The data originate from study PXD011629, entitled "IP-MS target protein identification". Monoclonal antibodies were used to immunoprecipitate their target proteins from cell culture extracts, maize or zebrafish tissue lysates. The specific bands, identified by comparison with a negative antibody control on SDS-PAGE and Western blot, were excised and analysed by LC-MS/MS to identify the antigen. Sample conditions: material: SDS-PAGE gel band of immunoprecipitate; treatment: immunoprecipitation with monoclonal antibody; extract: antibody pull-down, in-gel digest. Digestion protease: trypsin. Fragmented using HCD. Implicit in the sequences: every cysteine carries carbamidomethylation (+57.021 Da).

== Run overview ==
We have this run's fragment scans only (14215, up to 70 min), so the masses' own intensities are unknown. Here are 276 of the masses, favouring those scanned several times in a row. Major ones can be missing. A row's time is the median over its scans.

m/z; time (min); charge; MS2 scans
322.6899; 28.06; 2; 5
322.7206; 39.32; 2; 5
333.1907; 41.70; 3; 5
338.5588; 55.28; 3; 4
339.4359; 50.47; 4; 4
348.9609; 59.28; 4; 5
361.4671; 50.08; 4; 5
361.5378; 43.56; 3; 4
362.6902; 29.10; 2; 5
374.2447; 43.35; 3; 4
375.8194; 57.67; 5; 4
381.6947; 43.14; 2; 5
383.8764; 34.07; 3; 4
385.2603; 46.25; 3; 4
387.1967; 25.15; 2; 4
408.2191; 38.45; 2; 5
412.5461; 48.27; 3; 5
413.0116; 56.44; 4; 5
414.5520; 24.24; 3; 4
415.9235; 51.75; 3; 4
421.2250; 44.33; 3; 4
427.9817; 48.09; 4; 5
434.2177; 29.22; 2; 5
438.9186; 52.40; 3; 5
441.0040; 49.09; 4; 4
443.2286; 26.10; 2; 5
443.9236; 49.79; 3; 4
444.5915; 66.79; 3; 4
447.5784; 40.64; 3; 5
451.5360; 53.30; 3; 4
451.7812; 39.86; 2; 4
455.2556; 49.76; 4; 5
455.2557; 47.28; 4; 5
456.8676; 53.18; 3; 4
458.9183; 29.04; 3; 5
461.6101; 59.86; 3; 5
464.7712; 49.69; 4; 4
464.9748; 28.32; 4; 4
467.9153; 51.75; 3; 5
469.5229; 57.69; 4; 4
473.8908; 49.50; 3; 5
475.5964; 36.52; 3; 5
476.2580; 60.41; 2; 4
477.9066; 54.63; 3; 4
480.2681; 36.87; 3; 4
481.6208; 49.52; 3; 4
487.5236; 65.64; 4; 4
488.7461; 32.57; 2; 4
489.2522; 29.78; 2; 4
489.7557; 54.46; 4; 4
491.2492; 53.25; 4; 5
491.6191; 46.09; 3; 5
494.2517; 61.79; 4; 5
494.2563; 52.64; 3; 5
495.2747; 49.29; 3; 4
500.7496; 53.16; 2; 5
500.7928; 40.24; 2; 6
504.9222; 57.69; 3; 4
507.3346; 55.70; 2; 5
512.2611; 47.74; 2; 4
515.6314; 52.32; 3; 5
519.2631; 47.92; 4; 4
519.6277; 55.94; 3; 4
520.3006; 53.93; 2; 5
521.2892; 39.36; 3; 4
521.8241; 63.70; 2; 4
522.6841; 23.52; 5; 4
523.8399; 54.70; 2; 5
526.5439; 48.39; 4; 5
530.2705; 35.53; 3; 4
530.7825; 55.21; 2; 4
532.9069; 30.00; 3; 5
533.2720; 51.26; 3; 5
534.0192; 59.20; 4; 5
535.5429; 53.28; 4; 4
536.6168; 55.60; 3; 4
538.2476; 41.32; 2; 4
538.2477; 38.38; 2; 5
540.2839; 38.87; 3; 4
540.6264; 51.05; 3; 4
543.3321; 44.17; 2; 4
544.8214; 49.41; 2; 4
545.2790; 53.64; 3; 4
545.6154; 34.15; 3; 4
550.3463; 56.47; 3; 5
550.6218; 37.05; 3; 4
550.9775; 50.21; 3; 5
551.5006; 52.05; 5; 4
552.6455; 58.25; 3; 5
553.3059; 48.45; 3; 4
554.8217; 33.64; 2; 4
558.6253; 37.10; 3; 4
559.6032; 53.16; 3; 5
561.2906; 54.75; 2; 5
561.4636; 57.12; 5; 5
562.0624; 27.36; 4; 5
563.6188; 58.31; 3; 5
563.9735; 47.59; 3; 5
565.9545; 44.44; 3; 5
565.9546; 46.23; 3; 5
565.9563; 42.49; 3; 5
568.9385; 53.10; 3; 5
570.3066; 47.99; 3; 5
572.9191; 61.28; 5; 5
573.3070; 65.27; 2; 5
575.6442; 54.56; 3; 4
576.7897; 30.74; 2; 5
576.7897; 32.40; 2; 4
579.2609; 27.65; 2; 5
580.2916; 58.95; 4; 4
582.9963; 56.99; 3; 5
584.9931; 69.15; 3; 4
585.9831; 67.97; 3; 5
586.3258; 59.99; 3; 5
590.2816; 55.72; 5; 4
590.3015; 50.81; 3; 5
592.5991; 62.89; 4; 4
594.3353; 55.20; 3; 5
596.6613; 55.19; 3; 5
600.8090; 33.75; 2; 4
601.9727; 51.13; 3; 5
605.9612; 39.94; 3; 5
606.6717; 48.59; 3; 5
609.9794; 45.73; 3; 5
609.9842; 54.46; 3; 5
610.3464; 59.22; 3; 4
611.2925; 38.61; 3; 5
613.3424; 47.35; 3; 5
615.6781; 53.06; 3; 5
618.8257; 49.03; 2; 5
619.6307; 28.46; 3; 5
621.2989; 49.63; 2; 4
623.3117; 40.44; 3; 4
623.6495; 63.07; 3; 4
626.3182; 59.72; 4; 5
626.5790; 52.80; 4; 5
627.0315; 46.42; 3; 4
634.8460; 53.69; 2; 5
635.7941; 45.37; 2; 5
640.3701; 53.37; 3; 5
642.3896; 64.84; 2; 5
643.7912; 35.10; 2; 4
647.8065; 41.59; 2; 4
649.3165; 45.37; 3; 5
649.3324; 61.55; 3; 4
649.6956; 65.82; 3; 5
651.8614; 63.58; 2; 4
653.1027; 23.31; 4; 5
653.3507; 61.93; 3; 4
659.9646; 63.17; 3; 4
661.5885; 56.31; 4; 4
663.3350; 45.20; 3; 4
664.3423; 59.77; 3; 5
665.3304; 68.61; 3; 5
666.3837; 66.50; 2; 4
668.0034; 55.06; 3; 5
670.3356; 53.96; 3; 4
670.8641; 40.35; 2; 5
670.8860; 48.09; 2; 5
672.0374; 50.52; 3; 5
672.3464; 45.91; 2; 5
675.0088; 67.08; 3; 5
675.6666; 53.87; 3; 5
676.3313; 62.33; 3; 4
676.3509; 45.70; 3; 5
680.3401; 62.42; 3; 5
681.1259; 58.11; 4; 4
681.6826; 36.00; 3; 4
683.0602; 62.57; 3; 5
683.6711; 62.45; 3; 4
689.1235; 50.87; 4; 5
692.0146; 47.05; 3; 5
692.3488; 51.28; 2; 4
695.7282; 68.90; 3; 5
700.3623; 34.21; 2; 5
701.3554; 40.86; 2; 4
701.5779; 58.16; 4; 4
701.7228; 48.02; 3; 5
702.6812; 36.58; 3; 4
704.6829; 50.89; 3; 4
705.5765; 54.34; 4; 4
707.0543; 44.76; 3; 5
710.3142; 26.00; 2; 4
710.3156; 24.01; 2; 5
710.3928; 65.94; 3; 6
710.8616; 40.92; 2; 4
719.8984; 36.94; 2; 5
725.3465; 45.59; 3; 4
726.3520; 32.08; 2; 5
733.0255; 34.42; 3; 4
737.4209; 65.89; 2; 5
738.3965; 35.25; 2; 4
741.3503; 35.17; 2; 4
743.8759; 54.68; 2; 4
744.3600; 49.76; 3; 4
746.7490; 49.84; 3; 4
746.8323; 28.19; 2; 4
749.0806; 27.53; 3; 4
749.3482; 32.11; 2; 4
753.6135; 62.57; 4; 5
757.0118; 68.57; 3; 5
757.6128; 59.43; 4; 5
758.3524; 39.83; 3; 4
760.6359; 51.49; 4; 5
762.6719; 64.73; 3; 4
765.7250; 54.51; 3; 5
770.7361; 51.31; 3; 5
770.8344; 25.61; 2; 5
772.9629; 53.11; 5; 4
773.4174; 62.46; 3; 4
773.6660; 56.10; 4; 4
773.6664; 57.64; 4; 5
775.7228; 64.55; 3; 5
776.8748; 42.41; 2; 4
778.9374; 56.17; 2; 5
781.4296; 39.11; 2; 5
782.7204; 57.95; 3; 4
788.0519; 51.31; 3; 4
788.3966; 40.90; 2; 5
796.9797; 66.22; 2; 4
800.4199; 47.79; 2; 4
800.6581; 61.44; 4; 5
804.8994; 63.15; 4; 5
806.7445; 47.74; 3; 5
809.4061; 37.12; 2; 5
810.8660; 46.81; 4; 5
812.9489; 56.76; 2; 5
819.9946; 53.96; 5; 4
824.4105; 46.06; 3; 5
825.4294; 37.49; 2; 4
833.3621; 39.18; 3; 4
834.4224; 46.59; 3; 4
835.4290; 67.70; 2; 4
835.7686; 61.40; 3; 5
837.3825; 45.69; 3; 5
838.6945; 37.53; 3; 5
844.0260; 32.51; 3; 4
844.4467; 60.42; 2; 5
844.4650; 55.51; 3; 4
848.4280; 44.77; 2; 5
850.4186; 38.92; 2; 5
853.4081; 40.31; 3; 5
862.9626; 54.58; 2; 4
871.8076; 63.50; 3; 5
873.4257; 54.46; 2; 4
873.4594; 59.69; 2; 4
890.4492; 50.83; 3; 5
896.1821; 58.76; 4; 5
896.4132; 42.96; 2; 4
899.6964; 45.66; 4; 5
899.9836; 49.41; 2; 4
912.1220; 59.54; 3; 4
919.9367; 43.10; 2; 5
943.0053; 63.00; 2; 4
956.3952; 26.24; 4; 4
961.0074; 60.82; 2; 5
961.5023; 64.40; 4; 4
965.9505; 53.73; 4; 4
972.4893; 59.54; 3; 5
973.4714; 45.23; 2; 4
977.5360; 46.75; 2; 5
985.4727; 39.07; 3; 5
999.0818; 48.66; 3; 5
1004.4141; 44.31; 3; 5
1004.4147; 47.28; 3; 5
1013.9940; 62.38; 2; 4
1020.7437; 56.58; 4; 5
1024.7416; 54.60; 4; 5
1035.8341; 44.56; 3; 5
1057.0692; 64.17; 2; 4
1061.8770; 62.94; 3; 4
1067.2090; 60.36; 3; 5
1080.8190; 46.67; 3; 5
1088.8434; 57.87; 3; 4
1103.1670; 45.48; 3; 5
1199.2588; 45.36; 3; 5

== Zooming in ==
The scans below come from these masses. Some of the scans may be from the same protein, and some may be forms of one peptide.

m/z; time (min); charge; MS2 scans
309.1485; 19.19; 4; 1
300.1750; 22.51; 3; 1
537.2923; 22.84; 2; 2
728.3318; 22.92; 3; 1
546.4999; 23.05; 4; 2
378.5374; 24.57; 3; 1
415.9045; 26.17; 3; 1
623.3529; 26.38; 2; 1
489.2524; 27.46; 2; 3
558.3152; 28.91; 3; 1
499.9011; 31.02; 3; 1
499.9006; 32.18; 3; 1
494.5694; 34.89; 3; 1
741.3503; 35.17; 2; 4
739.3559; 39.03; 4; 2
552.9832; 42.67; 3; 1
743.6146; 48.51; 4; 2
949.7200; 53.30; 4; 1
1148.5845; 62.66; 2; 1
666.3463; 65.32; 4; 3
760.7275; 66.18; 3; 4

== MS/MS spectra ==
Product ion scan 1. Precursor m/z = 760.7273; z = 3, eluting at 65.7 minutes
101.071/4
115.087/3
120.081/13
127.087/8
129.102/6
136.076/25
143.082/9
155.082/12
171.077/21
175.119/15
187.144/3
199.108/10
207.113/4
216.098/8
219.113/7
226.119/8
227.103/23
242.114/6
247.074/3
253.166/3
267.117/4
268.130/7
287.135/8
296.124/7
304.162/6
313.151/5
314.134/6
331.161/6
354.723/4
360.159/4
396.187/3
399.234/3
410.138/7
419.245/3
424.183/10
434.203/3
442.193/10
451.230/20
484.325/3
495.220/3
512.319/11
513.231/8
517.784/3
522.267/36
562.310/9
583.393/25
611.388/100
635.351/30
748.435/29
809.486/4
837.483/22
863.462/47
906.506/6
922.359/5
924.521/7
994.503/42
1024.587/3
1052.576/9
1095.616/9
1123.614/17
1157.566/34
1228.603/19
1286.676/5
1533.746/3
ID: IRELVPESQAYMDLLAFER (very high)
Peak labels:
- y1 +R, 175.119
- y2 +E, 304.162
- y3 +F, 451.230
- y3^2, 226.119
- y4 +A, 522.267
- y5 +L, 635.351
- y6 +L, 748.435
- y7 +D, 863.462
- y8 +M, 994.503
- y9 +Y, 1157.566
- y10 +A, 1228.603
- b3 +IRE, 399.234
- b4 +L, 512.319
- b5 +V, 611.388
- b6^2 +P, 354.723
- b7 +E, 837.483
- b7^2, 419.245
- b8 +S, 924.521
- b9 +Q, 1052.576
- b10 +A, 1123.614
- b10^2, 562.310
- b11 +Y, 1286.676
- y2-NH3, 287.135
- y3-NH3, 434.203
- b2-NH3, 253.166
- b2-NH3^2, 127.087
- b8-H2O, 906.506
- b9-H2O^2, 517.784
- a4, 484.325
- a5, 583.393
- a7, 809.486
- a10, 1095.616
- internal PE-CO, 199.108
- internal SQ, 216.098
- internal AF, 219.113
- internal PE, 227.103
- internal MD, 247.074
- internal PES-H2O, 296.124
- internal PES, 314.134
- internal MDL, 360.159
- internal YMD, 410.138
- internal PESQ, 442.193
- internal PESQA, 513.231
- Q immonium, 101.071
- F immonium, 120.081
- Y immonium, 136.076

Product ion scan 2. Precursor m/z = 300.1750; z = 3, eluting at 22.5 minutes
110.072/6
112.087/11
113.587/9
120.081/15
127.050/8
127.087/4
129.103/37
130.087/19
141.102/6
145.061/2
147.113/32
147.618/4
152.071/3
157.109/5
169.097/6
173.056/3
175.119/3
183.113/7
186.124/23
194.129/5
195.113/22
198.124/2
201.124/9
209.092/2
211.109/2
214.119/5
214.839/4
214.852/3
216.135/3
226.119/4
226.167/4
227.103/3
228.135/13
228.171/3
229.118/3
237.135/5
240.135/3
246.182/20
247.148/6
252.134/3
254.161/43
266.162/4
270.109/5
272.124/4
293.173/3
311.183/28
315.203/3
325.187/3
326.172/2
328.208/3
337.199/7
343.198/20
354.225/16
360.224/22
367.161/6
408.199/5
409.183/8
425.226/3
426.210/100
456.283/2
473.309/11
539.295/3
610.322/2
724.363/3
ID: RPGDLNVK (very high)
Peak labels:
- y1 +K, 147.113
- y2 +V, 246.182
- y3 +N, 360.224
- y4 +L, 473.309
- b2 +RP, 254.161
- b3 +G, 311.183
- b4 +D, 426.210
- b5 +L, 539.295
- y1-H2O, 129.103
- y1-NH3, 130.087
- y2-H2O, 228.171
- y3-NH3, 343.198
- y4-NH3, 456.283
- b2-NH3, 237.135
- b3-H2O, 293.173
- b4-H2O, 408.199
- b4-NH3, 409.183
- a2, 226.167
- internal GD-CO, 145.061
- internal GD, 173.056
- internal NV-CO, 186.124
- internal DL-CO, 201.124
- internal NV, 214.119
- internal LN, 228.135
- internal DL, 229.118
- internal PGD, 270.109
- R-NH3 immonium, 112.087

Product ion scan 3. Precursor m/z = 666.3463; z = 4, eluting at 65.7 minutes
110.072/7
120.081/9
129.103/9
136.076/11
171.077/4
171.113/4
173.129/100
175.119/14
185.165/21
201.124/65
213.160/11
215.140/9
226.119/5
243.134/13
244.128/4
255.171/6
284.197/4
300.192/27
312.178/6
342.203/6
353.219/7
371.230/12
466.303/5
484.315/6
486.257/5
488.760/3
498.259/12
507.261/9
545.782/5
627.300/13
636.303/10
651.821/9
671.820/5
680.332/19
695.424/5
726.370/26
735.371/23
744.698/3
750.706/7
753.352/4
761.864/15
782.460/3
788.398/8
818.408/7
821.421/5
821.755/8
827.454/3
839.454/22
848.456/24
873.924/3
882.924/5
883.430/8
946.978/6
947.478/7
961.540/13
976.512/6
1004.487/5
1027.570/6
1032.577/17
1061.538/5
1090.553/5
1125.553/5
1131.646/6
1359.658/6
ID: SLVIELDKELYGPDNHLVEWHR (very high)
Peak labels:
- y1 +R, 175.119
- y2 +H, 312.178
- y3 +W, 498.259
- y4 +E, 627.300
- y5 +V, 726.370
- y6 +L, 839.454
- y7 +H, 976.512
- y7^2, 488.760
- y8 +N, 1090.553
- y8^2, 545.782
- y10^2 +PD, 651.821
- y11 +G, 1359.658
- y11^2, 680.332
- y12^2 +Y, 761.864
- y13^2 +L, 818.408
- y14^2 +E, 882.924
- y15^2 +K, 946.978
- y16^2 +D, 1004.487
- y18^2 +EL, 1125.553
- y18^3, 750.706
- y19^3 +I, 788.398
- y20^3 +V, 821.421
- b2 +SL, 201.124
- b3 +V, 300.192
- b9, 1027.570
- y11-NH3^2, 671.820
- y12-NH3^2, 753.352
- y14-H2O^2, 873.924
- a2, 173.129
- internal LV-CO, 185.165
- internal LV, 213.160
- internal IE-CO, 215.140
- internal IE, 243.134
- internal DK, 244.128
- internal VIE, 342.203
- internal ELDK, 486.257
- H immonium, 110.072
- Y immonium, 136.076
- y20^3 M+1, 821.755
- y14^2 M+1, 883.430
- y15^2 M+1, 947.478
Another precursor seems to contribute: SLVALLVETQMK [z=2] - b4 371.230, b5 484.315, y4 507.261, y5 636.303, y6 735.371, y7 848.456, y8 961.540, y9 1032.577, y10 1131.646

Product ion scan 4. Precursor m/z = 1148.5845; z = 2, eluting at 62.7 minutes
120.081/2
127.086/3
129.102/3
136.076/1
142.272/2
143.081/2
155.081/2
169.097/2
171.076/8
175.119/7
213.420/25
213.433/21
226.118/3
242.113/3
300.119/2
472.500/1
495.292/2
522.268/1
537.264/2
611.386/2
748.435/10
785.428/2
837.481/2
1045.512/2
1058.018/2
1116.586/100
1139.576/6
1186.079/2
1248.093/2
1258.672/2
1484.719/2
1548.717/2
Against scan 1, this peptide measures about 15.99 Da heavier. The peaks in common include scan 1's b5, b7, y1, y4 and y6.
ID: IRELVPESQAYM[+15.9949]DLLAFER (high)
Peak labels:
- y1 +R, 175.119
- y4 +AFE, 522.268
- y6 +LL, 748.435
- b5, 611.386
- b7 +PE, 837.481
- b13, 1548.717
- b4-NH3, 495.292
- precursor-CH4SO^2, 1116.586
- precursor-H2O^2, 1139.576
- F immonium, 120.081
- Y immonium, 136.076

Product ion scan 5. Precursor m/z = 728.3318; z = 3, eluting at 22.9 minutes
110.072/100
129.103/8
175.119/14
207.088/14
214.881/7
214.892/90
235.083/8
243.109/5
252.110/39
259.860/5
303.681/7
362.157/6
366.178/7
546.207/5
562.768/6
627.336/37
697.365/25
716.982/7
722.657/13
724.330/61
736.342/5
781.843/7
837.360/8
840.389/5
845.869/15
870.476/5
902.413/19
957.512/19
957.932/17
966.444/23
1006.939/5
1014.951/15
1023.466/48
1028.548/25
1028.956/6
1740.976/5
ID: HNQLQDGHEREYINCNR (very high)
Peak labels:
- y1 +R, 175.119
- y8^2, 562.768
- y11^2 +GHE, 724.330
- y12^2 +D, 781.843
- y13^2 +Q, 845.869
- y14^2 +L, 902.413
- y15^2 +Q, 966.444
- y16^2 +N, 1023.466
- b2 +HN, 252.110
- b6, 736.342
- y4-NH3, 546.207
- y13-NH3^2, 837.360
- y15-NH3^2, 957.932
- y16-NH3^2, 1014.951
- b2-NH3, 235.083
- b3-H2O, 362.157
- precursor-NH3^3, 722.657
- internal NQ, 243.109
- H immonium, 110.072

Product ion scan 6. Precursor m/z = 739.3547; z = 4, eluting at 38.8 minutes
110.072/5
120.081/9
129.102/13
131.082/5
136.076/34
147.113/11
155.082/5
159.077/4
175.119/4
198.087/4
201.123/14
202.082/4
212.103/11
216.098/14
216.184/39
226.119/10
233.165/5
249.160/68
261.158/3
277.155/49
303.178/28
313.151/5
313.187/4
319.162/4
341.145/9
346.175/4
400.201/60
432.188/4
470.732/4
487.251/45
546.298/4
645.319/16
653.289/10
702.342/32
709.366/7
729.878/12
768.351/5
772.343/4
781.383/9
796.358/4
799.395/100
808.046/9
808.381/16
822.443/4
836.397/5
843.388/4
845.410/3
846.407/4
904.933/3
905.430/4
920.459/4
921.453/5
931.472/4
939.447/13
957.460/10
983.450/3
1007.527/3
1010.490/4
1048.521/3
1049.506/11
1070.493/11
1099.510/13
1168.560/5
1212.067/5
ID: IYISNTFSPSKAEGDSAGTAGTPGGTPAGDK (high)
Peak labels:
- y1 +K, 147.113
- y3 +GD, 319.162
- y5 +PA, 487.251
- y7 +GT, 645.319
- y8 +G, 702.342
- y9 +P, 799.395
- y9^2, 400.201
- y11 +GT, 957.460
- b2 +IY, 277.155
- y1-H2O, 129.102
- y9-H2O, 781.383
- y11-H2O, 939.447
- y12-H2O, 1010.490
- y14-H2O, 1168.560
- a2, 249.160
- internal SA-CO, 131.082
- internal PG, 155.082
- internal SA, 159.077
- internal NT-H2O, 198.087
- internal IS, 201.123
- internal SN, 202.082
- internal PGG, 212.103
- internal NT, 216.098
- internal PAG, 226.119
- internal GTPG, 313.151
- internal PSK, 313.187
- internal PAGD, 341.145
- F immonium, 120.081
- Y immonium, 136.076

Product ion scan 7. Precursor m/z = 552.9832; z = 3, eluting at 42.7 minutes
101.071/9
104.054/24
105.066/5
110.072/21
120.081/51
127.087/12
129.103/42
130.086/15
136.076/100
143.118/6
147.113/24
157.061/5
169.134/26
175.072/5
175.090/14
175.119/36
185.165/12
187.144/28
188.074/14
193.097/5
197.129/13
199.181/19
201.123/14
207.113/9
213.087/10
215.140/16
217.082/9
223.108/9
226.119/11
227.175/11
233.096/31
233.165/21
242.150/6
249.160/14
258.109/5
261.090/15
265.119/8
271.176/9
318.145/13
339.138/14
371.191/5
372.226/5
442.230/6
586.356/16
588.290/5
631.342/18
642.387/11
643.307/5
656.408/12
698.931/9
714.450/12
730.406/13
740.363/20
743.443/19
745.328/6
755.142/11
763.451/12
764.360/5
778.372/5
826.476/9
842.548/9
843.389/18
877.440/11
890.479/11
ID: MEIQEAIKKPLTQK (low); or MEIQEAIKKPITQK (low)
Peak labels for the leading candidate:
- y1 +K, 147.113
- y5, 586.356
- y6 +K, 714.450
- y7 +K, 842.548
- y11^2, 642.387
- y12^2 +I, 698.931
- y13^2 +E, 763.451
- b2 +ME, 261.090
- y1-H2O, 129.103
- y1-NH3, 130.086
- a2, 233.096
- Q immonium, 101.071
- M immonium, 104.054

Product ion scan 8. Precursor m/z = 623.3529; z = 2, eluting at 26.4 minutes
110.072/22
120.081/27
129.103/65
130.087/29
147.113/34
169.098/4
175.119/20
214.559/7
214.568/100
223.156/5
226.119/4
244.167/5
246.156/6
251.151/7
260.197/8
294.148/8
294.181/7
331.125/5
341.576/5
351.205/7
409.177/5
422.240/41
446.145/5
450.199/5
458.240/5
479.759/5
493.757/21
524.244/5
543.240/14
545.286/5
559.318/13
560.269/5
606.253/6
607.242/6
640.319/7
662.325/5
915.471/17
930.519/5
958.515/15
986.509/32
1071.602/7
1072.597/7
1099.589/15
ID: KRMEIQEAIK (high)
Peak labels:
- y1 +K, 147.113
- y2 +I, 260.197
- b4, 545.286
- b7 +IQE, 915.471
- b7^2, 458.240
- b8 +A, 986.509
- b8^2, 493.757
- b9 +I, 1099.589
- y1-H2O, 129.103
- y1-NH3, 130.087
- a8, 958.515
- a9, 1071.602
- a9 M+1, 1072.597

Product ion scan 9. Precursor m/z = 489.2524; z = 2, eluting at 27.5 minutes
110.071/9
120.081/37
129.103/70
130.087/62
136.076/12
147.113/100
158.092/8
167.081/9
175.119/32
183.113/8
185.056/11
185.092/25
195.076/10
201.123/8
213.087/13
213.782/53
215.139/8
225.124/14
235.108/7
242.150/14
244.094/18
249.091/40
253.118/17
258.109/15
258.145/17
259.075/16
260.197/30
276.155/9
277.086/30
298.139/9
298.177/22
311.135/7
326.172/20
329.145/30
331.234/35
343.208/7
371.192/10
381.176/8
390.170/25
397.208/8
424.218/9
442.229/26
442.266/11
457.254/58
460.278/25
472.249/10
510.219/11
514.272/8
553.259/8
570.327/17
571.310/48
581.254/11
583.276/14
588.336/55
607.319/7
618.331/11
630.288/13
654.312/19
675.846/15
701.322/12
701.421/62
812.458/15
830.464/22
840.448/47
Compared with scan 8, the neutral mass is about 268.20 Da lighter. The peaks in common include that scan's y1 and y2. Moved by the same mass: that scan's b4 to 277.086 (b2 here).
ID: M[+15.9949]EIQEAIK (very high)
Peak labels:
- y1 +K, 147.113
- y2 +I, 260.197
- y3 +A, 331.234
- y4 +E, 460.278
- y5 +Q, 588.336
- y6 +I, 701.421
- y7 +E, 830.464
- b2 +M[+15.9949]E, 277.086
- b3 +I, 390.170
- y1-H2O, 129.103
- y1-NH3, 130.087
- y4-H2O, 442.266
- y5-H2O, 570.327
- y5-NH3, 571.310
- y7-H2O, 812.458
- b2-CH4SO, 213.087
- b2-H2O, 259.075
- b3-CH4SO, 326.172
- b5-CH4SO, 583.276
- b6-CH4SO, 654.312
- a2, 249.091
- precursor-CH4SO^2, 457.254
- internal IQ, 242.150
- internal QE, 258.109
- internal QEA-H2O, 311.135
- internal QEA, 329.145
- internal EIQ, 371.192
- internal IQEA, 442.229

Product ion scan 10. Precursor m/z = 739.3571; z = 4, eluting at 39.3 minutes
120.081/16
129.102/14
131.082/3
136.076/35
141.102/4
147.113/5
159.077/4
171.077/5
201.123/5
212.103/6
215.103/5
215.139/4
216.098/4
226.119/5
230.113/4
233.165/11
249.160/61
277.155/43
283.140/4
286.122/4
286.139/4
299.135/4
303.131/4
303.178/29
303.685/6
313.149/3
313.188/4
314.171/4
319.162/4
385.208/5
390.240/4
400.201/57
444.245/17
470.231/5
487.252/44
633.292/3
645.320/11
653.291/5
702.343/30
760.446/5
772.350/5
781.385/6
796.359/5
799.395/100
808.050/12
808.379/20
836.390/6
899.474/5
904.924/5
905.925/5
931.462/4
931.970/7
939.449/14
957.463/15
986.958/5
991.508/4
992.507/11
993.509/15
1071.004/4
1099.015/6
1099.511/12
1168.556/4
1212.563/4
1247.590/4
Same precursor as scan 6 and at about the same time. Recurring here: that scan's y1, y3, y5, y7, y8, y9, y9^2 and y11.
ID: IYISNTFSPSKAEGDSAGTAGTPGGTPAGDK (high)
Peak labels:
- y1 +K, 147.113
- y3 +GD, 319.162
- y5 +PA, 487.252
- y7 +GT, 645.320
- y8 +G, 702.343
- y9 +P, 799.395
- y9^2, 400.201
- y11 +GT, 957.463
- b2 +IY, 277.155
- b3 +I, 390.240
- y1-H2O, 129.102
- y6-NH3^2, 286.139
- y9-H2O, 781.385
- y11-H2O, 939.449
- y14-H2O, 1168.556
- b18-NH3^2, 904.924
- a2, 249.160
- internal SA-CO, 131.082
- internal SA, 159.077
- internal IS, 201.123
- internal PGG, 212.103
- internal NT, 216.098
- internal PAG, 226.119
- internal AGT, 230.113
- internal SNT, 303.131
- internal GTPG, 313.149
- internal PSK, 313.188
- F immonium, 120.081
- Y immonium, 136.076

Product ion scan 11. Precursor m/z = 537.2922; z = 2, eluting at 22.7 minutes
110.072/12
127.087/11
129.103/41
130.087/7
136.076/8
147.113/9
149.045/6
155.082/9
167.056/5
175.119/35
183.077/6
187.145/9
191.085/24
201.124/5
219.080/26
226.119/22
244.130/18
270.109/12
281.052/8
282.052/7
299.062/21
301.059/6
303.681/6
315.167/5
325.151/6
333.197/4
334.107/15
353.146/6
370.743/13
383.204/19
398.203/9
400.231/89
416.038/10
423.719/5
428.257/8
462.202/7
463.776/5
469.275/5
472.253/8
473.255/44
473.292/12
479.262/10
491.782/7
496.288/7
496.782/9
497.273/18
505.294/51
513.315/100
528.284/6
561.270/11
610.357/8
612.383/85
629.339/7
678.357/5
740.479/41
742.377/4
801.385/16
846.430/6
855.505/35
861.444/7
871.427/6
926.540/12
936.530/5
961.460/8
ID: M[+15.9949]ADKVLPQR (very high)
Peak labels:
- y1 +R, 175.119
- y3 +PQ, 400.231
- y4 +L, 513.315
- y5 +V, 612.383
- y6 +K, 740.479
- y6^2, 370.743
- y7 +D, 855.505
- y7^2, 428.257
- y8 +A, 926.540
- y8^2, 463.776
- b2 +M[+15.9949]A, 219.080
- b3 +D, 334.107
- b4 +K, 462.202
- b5 +V, 561.270
- y3-NH3, 383.204
- y4-NH3, 496.288
- b2-CH4SO, 155.082
- b3-CH4SO, 270.109
- b4-CH4SO, 398.203
- b5-CH4SO, 497.273
- b6-CH4SO, 610.357
- a2, 191.085
- precursor-CH4SO^2, 505.294
- precursor-H2O^2, 528.284
- internal PQ, 226.119
- internal DK, 244.130
- internal ADK, 315.167

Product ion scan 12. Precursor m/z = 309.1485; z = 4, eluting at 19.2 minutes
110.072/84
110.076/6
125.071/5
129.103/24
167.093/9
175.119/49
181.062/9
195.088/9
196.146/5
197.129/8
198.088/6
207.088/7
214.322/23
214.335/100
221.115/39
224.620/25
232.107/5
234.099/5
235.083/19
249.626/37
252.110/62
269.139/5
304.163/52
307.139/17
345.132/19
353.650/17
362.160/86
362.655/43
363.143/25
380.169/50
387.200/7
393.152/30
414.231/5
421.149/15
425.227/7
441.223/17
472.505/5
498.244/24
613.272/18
Compared with scan 5, this peptide measures about 949.41 Da lighter. Recurring here: that scan's b2 and y1. Moved by the same mass, divided by the ion's charge: that scan's y11^2 to 249.626 (y4^2 here), y12^2 to 307.139 (y5^2 here).
ID: HNQLQDGHER (very high)
Peak labels:
- y1 +R, 175.119
- y2 +E, 304.163
- y3 +H, 441.223
- y3^2, 221.115
- y4 +G, 498.244
- y4^2, 249.626
- y5 +D, 613.272
- y5^2, 307.139
- b2 +HN, 252.110
- b3 +Q, 380.169
- y6-NH3^2, 362.655
- b2-H2O, 234.099
- b2-NH3, 235.083
- b3-H2O, 362.160
- b3-NH3, 363.143
- internal GH-CO, 167.093
- internal GH, 195.088
- H immonium, 110.072

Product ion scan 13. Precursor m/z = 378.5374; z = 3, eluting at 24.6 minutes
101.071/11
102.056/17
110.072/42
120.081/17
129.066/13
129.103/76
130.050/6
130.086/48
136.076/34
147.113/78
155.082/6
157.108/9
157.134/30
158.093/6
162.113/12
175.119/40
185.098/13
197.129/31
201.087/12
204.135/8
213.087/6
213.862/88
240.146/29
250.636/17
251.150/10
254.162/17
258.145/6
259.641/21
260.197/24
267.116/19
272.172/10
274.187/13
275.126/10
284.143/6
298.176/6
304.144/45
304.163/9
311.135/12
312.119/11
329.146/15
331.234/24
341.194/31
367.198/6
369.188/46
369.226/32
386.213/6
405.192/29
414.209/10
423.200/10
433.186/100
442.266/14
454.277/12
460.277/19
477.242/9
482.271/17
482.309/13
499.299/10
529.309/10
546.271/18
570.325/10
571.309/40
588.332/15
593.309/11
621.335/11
Against scan 9, the neutral mass is about 156.10 Da heavier. Recurring here: scan 9's y1, y2, y3, y4 and y5. Shifted by that mass: scan 9's b2 to 433.186 (b3 here), b3 to 546.271 (b4 here).
ID: RM[+15.9949]EIQEAIK (very high)
Peak labels:
- y1 +K, 147.113
- y2 +I, 260.197
- y3 +A, 331.234
- y4 +E, 460.277
- y5 +Q, 588.332
- b2 +RM[+15.9949], 304.144
- b3 +E, 433.186
- b4 +I, 546.271
- y1-H2O, 129.103
- y1-NH3, 130.086
- y4-H2O, 442.266
- y5-H2O, 570.325
- y5-NH3, 571.309
- b2-CH4SO, 240.146
- b3-CH4SO, 369.188
- b4-CH4SO, 482.271
- a3, 405.192
- internal QEA-H2O, 311.135
- internal QEA, 329.146
- Q immonium, 101.071
- E immonium, 102.056

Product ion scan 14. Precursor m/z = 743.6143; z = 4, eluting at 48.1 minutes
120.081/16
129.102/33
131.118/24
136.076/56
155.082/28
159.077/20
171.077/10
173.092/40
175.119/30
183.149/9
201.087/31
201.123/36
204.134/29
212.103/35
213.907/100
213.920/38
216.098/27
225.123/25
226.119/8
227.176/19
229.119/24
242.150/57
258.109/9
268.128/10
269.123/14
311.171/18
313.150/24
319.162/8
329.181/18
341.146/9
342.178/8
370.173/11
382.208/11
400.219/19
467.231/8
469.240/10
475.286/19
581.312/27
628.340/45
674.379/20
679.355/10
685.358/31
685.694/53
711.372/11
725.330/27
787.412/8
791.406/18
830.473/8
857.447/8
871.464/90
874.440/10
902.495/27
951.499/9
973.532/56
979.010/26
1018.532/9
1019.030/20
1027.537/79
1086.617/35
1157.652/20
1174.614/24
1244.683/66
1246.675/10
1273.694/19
ID: AEGDSAGTAGTPGGTPAGDKVASWELRVEGK (high)
Peak labels:
- y2 +GK, 204.134
- y7, 830.473
- y10 +ASW, 1174.614
- y11 +V, 1273.694
- y16^2, 871.464
- y16^3, 581.312
- y19^2 +GGT, 979.010
- y20^2 +P, 1027.537
- y20^3, 685.358
- b2 +AE, 201.087
- b3 +G, 258.109
- y1-H2O, 129.102
- y11-H2O^2, 628.340
- y20-H2O^2, 1018.532
- y20-NH3^2, 1019.030
- a2, 173.092
- internal PGG, 212.103
- internal SAG, 216.098
- internal PAG, 226.119
- internal GTPG, 313.150
- internal PAGD, 341.146
- internal GDKV, 400.219
- internal PAGDK, 469.240
- y20^3 M+1, 685.694

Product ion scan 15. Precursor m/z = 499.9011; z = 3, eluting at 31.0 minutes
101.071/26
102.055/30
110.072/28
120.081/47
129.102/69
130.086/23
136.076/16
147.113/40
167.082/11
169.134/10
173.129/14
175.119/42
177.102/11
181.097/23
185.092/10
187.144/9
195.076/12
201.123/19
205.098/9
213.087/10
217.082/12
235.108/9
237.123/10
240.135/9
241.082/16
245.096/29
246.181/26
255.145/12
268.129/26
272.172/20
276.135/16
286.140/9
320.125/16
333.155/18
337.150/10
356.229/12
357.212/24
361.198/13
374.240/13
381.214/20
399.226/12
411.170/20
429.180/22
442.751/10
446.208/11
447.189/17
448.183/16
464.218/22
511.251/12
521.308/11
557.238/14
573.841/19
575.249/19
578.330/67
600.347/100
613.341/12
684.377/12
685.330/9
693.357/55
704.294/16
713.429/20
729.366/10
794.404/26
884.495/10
ID: M[+15.9949]PTTQETDGFQVK (very high)
Peak labels:
- y1 +K, 147.113
- y2 +V, 246.181
- y3 +Q, 374.240
- y4 +F, 521.308
- y5 +G, 578.330
- y6 +D, 693.357
- y7 +T, 794.404
- b2 +M[+15.9949]P, 245.096
- b4 +TT, 447.189
- b5 +Q, 575.249
- b6 +E, 704.294
- y1-H2O, 129.102
- y1-NH3, 130.086
- y3-H2O, 356.229
- y3-NH3, 357.212
- b2-CH4SO, 181.097
- b4-H2O, 429.180
- b5-CH4SO, 511.251
- b5-H2O, 557.238
- internal DGF, 320.125
- internal GFQ, 333.155
- internal DGFQ, 448.183
- Q immonium, 101.071
- E immonium, 102.055
- F immonium, 120.081

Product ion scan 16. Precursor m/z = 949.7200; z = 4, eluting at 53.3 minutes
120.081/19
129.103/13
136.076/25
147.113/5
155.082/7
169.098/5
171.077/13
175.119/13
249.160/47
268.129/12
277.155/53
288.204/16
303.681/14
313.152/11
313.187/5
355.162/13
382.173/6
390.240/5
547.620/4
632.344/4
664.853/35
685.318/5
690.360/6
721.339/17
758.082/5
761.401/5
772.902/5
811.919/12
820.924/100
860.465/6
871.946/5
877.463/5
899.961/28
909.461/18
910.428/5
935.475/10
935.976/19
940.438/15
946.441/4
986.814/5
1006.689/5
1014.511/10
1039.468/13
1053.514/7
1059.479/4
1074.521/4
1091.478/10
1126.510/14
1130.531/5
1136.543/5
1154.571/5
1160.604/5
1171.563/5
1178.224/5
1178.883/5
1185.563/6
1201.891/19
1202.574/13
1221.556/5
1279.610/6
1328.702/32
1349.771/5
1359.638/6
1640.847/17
Against scan 10, the neutral mass is about 841.45 Da heavier. Recurring here: scan 10's b2 and b3. Shifted by that mass, divided by the ion's charge: scan 10's y3 to 1160.604 (y10 here), y5 to 1328.702 (y12 here), y9 to 1640.847 (y16 here), y9^2 to 820.924 (y16^2 here).
ID: IYISNTFSPSKAEGDSAGTAGTPGGTPAGDKVASWELR (high)
Peak labels:
- y1 +R, 175.119
- y2 +L, 288.204
- y5 +SWE, 690.360
- y6 +A, 761.401
- y7 +V, 860.465
- y10 +GDK, 1160.604
- y12 +PA, 1328.702
- y12^2, 664.853
- y16, 1640.847
- y16^2, 820.924
- y16^3, 547.620
- y18^2 +GT, 899.961
- y19^2 +A, 935.475
- y21^2 +GT, 1014.511
- y27^2, 1279.610
- b2 +IY, 277.155
- b3 +I, 390.240
- y16-H2O^2, 811.919
- a2, 249.160
- internal PG, 155.082
- internal PA, 169.098
- internal GTPG, 313.152
- internal PSK, 313.187
- F immonium, 120.081
- Y immonium, 136.076
- y19^2 M+1, 935.976

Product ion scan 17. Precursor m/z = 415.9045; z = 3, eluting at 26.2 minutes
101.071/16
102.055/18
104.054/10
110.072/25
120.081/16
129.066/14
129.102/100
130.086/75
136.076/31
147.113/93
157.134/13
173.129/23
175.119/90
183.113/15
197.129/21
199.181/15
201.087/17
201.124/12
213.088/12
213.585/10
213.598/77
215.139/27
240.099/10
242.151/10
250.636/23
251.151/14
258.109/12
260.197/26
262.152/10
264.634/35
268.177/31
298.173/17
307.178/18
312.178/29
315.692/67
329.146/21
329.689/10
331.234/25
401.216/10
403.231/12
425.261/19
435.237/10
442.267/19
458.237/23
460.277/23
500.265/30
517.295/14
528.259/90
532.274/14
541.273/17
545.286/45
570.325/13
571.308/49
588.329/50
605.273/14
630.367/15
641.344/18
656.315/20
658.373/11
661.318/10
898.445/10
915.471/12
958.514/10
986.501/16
The same neutral mass as scan 8, in a different charge state and at about the same time. Recurring here: scan 8's b4, b7, b7^2, b8, y1 and y2.
ID: KRMEIQEAIK (very high)
Peak labels:
- y1 +K, 147.113
- y2 +I, 260.197
- y3 +A, 331.234
- y4 +E, 460.277
- y5 +Q, 588.329
- b4, 545.286
- b5 +I, 658.373
- b5^2, 329.689
- b7 +QE, 915.471
- b7^2, 458.237
- b8 +A, 986.501
- y1-H2O, 129.102
- y1-NH3, 130.086
- y4-H2O, 442.267
- y5-H2O, 570.325
- y5-NH3, 571.308
- b2-NH3, 268.177
- b4-NH3, 528.259
- b4-NH3^2, 264.634
- b5-NH3, 641.344
- b7-NH3, 898.445
- a4, 517.295
- a8, 958.514
- internal EA, 201.087
- internal QE-H2O, 240.099
- internal IQ, 242.151
- internal QE, 258.109
- internal QEA, 329.146
- Q immonium, 101.071
- E immonium, 102.055
- M immonium, 104.054

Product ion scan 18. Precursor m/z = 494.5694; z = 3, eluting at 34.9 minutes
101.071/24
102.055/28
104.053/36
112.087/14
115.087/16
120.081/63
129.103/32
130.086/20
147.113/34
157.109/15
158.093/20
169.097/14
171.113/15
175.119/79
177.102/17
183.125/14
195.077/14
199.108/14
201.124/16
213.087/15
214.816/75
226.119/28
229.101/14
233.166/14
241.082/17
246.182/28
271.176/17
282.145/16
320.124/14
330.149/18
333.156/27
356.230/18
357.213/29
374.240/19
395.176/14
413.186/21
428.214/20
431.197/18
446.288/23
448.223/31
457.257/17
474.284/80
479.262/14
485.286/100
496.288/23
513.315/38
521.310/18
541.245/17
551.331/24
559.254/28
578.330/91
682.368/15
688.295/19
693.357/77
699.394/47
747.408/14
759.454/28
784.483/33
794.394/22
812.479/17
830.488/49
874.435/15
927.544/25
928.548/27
Compared with scan 15, this peptide measures about 16.00 Da lighter. Recurring here: scan 15's y1, y2, y3, y4, y5 and y6. Shifted by that mass: scan 15's b2 to 229.101, b4 to 431.197, b5 to 559.254, b6 to 688.295.
ID: MPTTQETDGFQVK (very high)
Peak labels:
- y1 +K, 147.113
- y2 +V, 246.182
- y3 +Q, 374.240
- y4 +F, 521.310
- y5 +G, 578.330
- y6 +D, 693.357
- b2 +MP, 229.101
- b3 +T, 330.149
- b4 +T, 431.197
- b5 +Q, 559.254
- b6 +E, 688.295
- y1-H2O, 129.103
- y1-NH3, 130.086
- y3-H2O, 356.230
- y3-NH3, 357.213
- b4-H2O, 413.186
- b5-H2O, 541.245
- internal DGF, 320.124
- internal GFQ, 333.156
- internal PTTQ, 428.214
- Q immonium, 101.071
- E immonium, 102.055
- M immonium, 104.053
- F immonium, 120.081
Another precursor seems to contribute: RAFVPQLR [z=2] - y1 175.119, b4 474.284, y4 513.315, b6 699.394, y6 759.454, b7 812.479, y7 830.488

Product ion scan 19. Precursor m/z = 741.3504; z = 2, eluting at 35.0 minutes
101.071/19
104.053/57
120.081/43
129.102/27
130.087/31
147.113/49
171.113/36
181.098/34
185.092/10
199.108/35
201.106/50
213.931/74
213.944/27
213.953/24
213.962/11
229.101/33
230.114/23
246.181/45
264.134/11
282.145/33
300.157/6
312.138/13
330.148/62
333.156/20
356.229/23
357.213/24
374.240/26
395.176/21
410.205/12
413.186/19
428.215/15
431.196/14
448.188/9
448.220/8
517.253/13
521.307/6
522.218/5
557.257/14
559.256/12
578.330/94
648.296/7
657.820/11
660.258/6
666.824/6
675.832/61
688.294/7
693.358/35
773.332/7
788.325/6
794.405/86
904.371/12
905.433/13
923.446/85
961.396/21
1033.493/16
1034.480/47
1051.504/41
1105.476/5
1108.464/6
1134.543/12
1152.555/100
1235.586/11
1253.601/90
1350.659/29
The same neutral mass as scan 18, in a different charge state and at about the same time. Recurring here: that scan's b5, b6, y1, y2, y3, y4, y5 and y6.
ID: MPTTQETDGFQVK (very high)
Peak labels:
- y1 +K, 147.113
- y2 +V, 246.181
- y3 +Q, 374.240
- y4 +F, 521.307
- y5 +G, 578.330
- y6 +D, 693.358
- y7 +T, 794.405
- y8 +E, 923.446
- y9 +Q, 1051.504
- y10 +T, 1152.555
- y11 +T, 1253.601
- y12 +P, 1350.659
- y12^2, 675.832
- b2 +MP, 229.101
- b3 +T, 330.148
- b4 +T, 431.196
- b5 +Q, 559.256
- b6 +E, 688.294
- b8 +TD, 904.371
- b9 +G, 961.396
- b10 +F, 1108.464
- y1-H2O, 129.102
- y1-NH3, 130.087
- y3-H2O, 356.229
- y3-NH3, 357.213
- y8-H2O, 905.433
- y9-H2O, 1033.493
- y9-NH3, 1034.480
- y9-H2O^2, 517.253
- y10-H2O, 1134.543
- y11-H2O, 1235.586
- y12-H2O^2, 666.824
- b3-H2O, 312.138
- b4-H2O, 413.186
- a2, 201.106
- internal PT-CO, 171.113
- internal PT-H2O, 181.098
- internal PT, 199.108
- internal TQ, 230.114
- internal PTT-H2O, 282.145
- internal PTT, 300.157
- internal GFQ, 333.156
- internal PTTQ, 428.215
- internal PTTQE, 557.257
- Q immonium, 101.071
- M immonium, 104.053
- F immonium, 120.081

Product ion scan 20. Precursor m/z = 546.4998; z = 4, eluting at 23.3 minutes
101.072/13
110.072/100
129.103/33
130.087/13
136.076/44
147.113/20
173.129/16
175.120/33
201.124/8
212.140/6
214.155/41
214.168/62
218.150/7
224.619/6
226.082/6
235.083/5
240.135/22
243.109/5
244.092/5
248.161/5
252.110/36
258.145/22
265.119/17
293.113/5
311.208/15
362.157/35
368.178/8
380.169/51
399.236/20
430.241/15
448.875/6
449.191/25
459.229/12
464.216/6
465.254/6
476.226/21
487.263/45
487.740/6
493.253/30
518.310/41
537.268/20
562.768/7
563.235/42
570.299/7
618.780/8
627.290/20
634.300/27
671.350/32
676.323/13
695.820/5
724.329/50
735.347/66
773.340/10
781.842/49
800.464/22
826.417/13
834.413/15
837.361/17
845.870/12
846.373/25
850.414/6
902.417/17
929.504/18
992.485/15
The same neutral mass as scan 5, in a different charge state and at about the same time. Recurring here: scan 5's b2, y1, y8^2, y11^2, y12^2, y13^2 and y14^2.
ID: HNQLQDGHEREYINCNR (very high)
Peak labels:
- y1 +R, 175.120
- y3 +CN, 449.191
- y4 +N, 563.235
- y5 +I, 676.323
- y8^2 +REY, 562.768
- y9^2 +E, 627.290
- y10^2 +H, 695.820
- y10^3, 464.216
- y11^2 +G, 724.329
- y12^2 +D, 781.842
- y13^2 +Q, 845.870
- y14^2 +L, 902.417
- b2 +HN, 252.110
- b3 +Q, 380.169
- b4 +L, 493.253
- b11^3, 448.875
- y9-NH3^2, 618.780
- y13-NH3^2, 837.361
- b2-NH3, 235.083
- b3-H2O, 362.157
- b4-NH3, 476.226
- internal NQ, 243.109
- internal QD, 244.092
- internal EY-CO, 265.119
- internal EY, 293.113
- Q immonium, 101.072
- H immonium, 110.072
- Y immonium, 136.076

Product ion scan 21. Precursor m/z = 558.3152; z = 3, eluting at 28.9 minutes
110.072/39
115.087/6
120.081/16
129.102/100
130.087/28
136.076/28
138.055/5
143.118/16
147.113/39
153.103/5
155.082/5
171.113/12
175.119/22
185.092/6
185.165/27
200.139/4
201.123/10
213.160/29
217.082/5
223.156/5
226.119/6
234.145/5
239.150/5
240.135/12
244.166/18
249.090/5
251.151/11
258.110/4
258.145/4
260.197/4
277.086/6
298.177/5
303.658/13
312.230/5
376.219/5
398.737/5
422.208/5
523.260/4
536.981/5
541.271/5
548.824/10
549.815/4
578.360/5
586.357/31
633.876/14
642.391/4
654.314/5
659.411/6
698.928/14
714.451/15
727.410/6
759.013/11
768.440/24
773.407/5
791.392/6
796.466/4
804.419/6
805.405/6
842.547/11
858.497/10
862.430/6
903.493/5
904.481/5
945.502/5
ID: M[+15.9949]EIQEAIKKPLTQK (low); or M[+15.9949]EIQEAIKKPITQK (low)
Peak labels for the leading candidate:
- y1 +K, 147.113
- y3 +TQ, 376.219
- y5 +PL, 586.357
- y6 +K, 714.451
- y7 +K, 842.547
- y10^2 +EAI, 578.360
- y11^2 +Q, 642.391
- y12^2 +I, 698.928
- b2 +M[+15.9949]E, 277.086
- y1-H2O, 129.102
- y1-NH3, 130.087
- y2-NH3, 258.145
- y11-NH3^2, 633.876
- b6-CH4SO, 654.314
- a2, 249.090
- precursor-CH4SO^3, 536.981

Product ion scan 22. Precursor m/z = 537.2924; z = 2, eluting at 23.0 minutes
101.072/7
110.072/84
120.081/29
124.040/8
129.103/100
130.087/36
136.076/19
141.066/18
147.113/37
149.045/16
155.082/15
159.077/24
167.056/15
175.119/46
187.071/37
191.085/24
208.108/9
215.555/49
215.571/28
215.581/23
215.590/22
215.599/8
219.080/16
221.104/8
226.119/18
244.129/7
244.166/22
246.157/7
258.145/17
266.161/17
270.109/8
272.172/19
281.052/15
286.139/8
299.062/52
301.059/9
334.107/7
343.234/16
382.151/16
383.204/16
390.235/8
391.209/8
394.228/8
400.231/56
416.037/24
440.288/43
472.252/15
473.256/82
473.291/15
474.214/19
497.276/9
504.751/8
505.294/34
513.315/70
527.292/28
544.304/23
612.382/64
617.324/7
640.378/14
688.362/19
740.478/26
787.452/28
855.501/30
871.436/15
The same precursor as scan 11 and at about the same time. Shared peaks include that scan's b2, b3, y1, y3, y4, y5, y6 and y7.
ID: M[+15.9949]ADKVLPQR (very high)
Peak labels:
- y1 +R, 175.119
- y3 +PQ, 400.231
- y4 +L, 513.315
- y5 +V, 612.382
- y6 +K, 740.478
- y7 +D, 855.501
- b2 +M[+15.9949]A, 219.080
- b3 +D, 334.107
- y3-NH3, 383.204
- b2-CH4SO, 155.082
- b3-CH4SO, 270.109
- a2, 191.085
- precursor-CH4SO^2, 505.294
- Q immonium, 101.072

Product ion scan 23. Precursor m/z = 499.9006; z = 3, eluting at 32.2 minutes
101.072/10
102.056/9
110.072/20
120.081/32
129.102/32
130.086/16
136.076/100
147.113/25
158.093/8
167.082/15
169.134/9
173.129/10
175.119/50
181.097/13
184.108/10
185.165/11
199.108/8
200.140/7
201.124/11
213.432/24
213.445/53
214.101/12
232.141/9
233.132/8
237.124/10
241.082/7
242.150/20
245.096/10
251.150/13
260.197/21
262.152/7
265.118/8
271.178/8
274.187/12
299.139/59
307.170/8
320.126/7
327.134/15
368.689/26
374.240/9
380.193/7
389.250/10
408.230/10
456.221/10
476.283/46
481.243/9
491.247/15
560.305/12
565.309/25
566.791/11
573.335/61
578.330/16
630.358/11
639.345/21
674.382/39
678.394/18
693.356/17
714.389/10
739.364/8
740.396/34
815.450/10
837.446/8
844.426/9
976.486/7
Same precursor as scan 15. Shared peaks include that scan's b2, y1, y3, y5 and y6.
ID: M[+15.9949]PTTQETDGFQVK (high)
Peak labels:
- y1 +K, 147.113
- y3 +QV, 374.240
- y5 +GF, 578.330
- y6 +D, 693.356
- b2 +M[+15.9949]P, 245.096
- y1-H2O, 129.102
- y1-NH3, 130.086
- b2-CH4SO, 181.097
- Q immonium, 101.072
- E immonium, 102.056
- F immonium, 120.081

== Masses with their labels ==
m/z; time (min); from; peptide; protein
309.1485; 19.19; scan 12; HNQLQDGHER; SMARCD2
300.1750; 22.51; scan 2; RPGDLNVK; SMARCD2
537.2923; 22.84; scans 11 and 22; M[+15.9949]ADKVLPQR; SMARCD2
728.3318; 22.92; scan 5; HNQLQDGHEREYINCNR; SMARCD2
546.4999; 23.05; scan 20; HNQLQDGHEREYINCNR; SMARCD2
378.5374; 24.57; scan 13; RM[+15.9949]EIQEAIK; SMARCD2
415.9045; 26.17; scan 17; KRMEIQEAIK; SMARCD2
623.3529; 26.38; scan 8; KRMEIQEAIK; SMARCD2
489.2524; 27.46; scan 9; M[+15.9949]EIQEAIK; SMARCD2
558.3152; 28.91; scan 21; M[+15.9949]EIQEAIKKPLTQK (I or L uncertain); SMARCD2
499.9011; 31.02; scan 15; M[+15.9949]PTTQETDGFQVK; SMARCD2
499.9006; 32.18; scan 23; M[+15.9949]PTTQETDGFQVK; SMARCD2
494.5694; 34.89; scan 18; MPTTQETDGFQVK; SMARCD2
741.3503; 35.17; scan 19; MPTTQETDGFQVK; SMARCD2
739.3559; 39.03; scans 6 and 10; IYISNTFSPSKAEGDSAGTAGTPGGTPAGDK; SMARCD2
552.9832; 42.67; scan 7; MEIQEAIKKPLTQK (I or L uncertain); SMARCD2
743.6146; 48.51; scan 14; AEGDSAGTAGTPGGTPAGDKVASWELRVEGK; SMARCD2
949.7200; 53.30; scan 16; IYISNTFSPSKAEGDSAGTAGTPGGTPAGDKVASWELR; SMARCD2
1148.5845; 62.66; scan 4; IRELVPESQAYM[+15.9949]DLLAFER; SMARCD2 (or a close relative)
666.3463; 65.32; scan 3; SLVIELDKELYGPDNHLVEWHR; SMARCD2
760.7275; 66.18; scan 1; IRELVPESQAYMDLLAFER; SMARCD2 (or a close relative)

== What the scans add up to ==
- Scans 1, 2, 3, 4, 5, 6, 7, 8, 9, 10, 11, 12, 13, 14, 15, 16, 17, 18, 19, 20, 21, 22 and 23: 14 peptides of SWI/SNF-related matrix-associated actin-dependent regulator of chromatin subfamily D member 2 (SMARCD2, Q92925, Homo sapiens). These scans cover residues 140-167, 176-191, 196-237, 255-297 and 341-357 of its 531 residues. 1 of the peptides could also come from a close relative.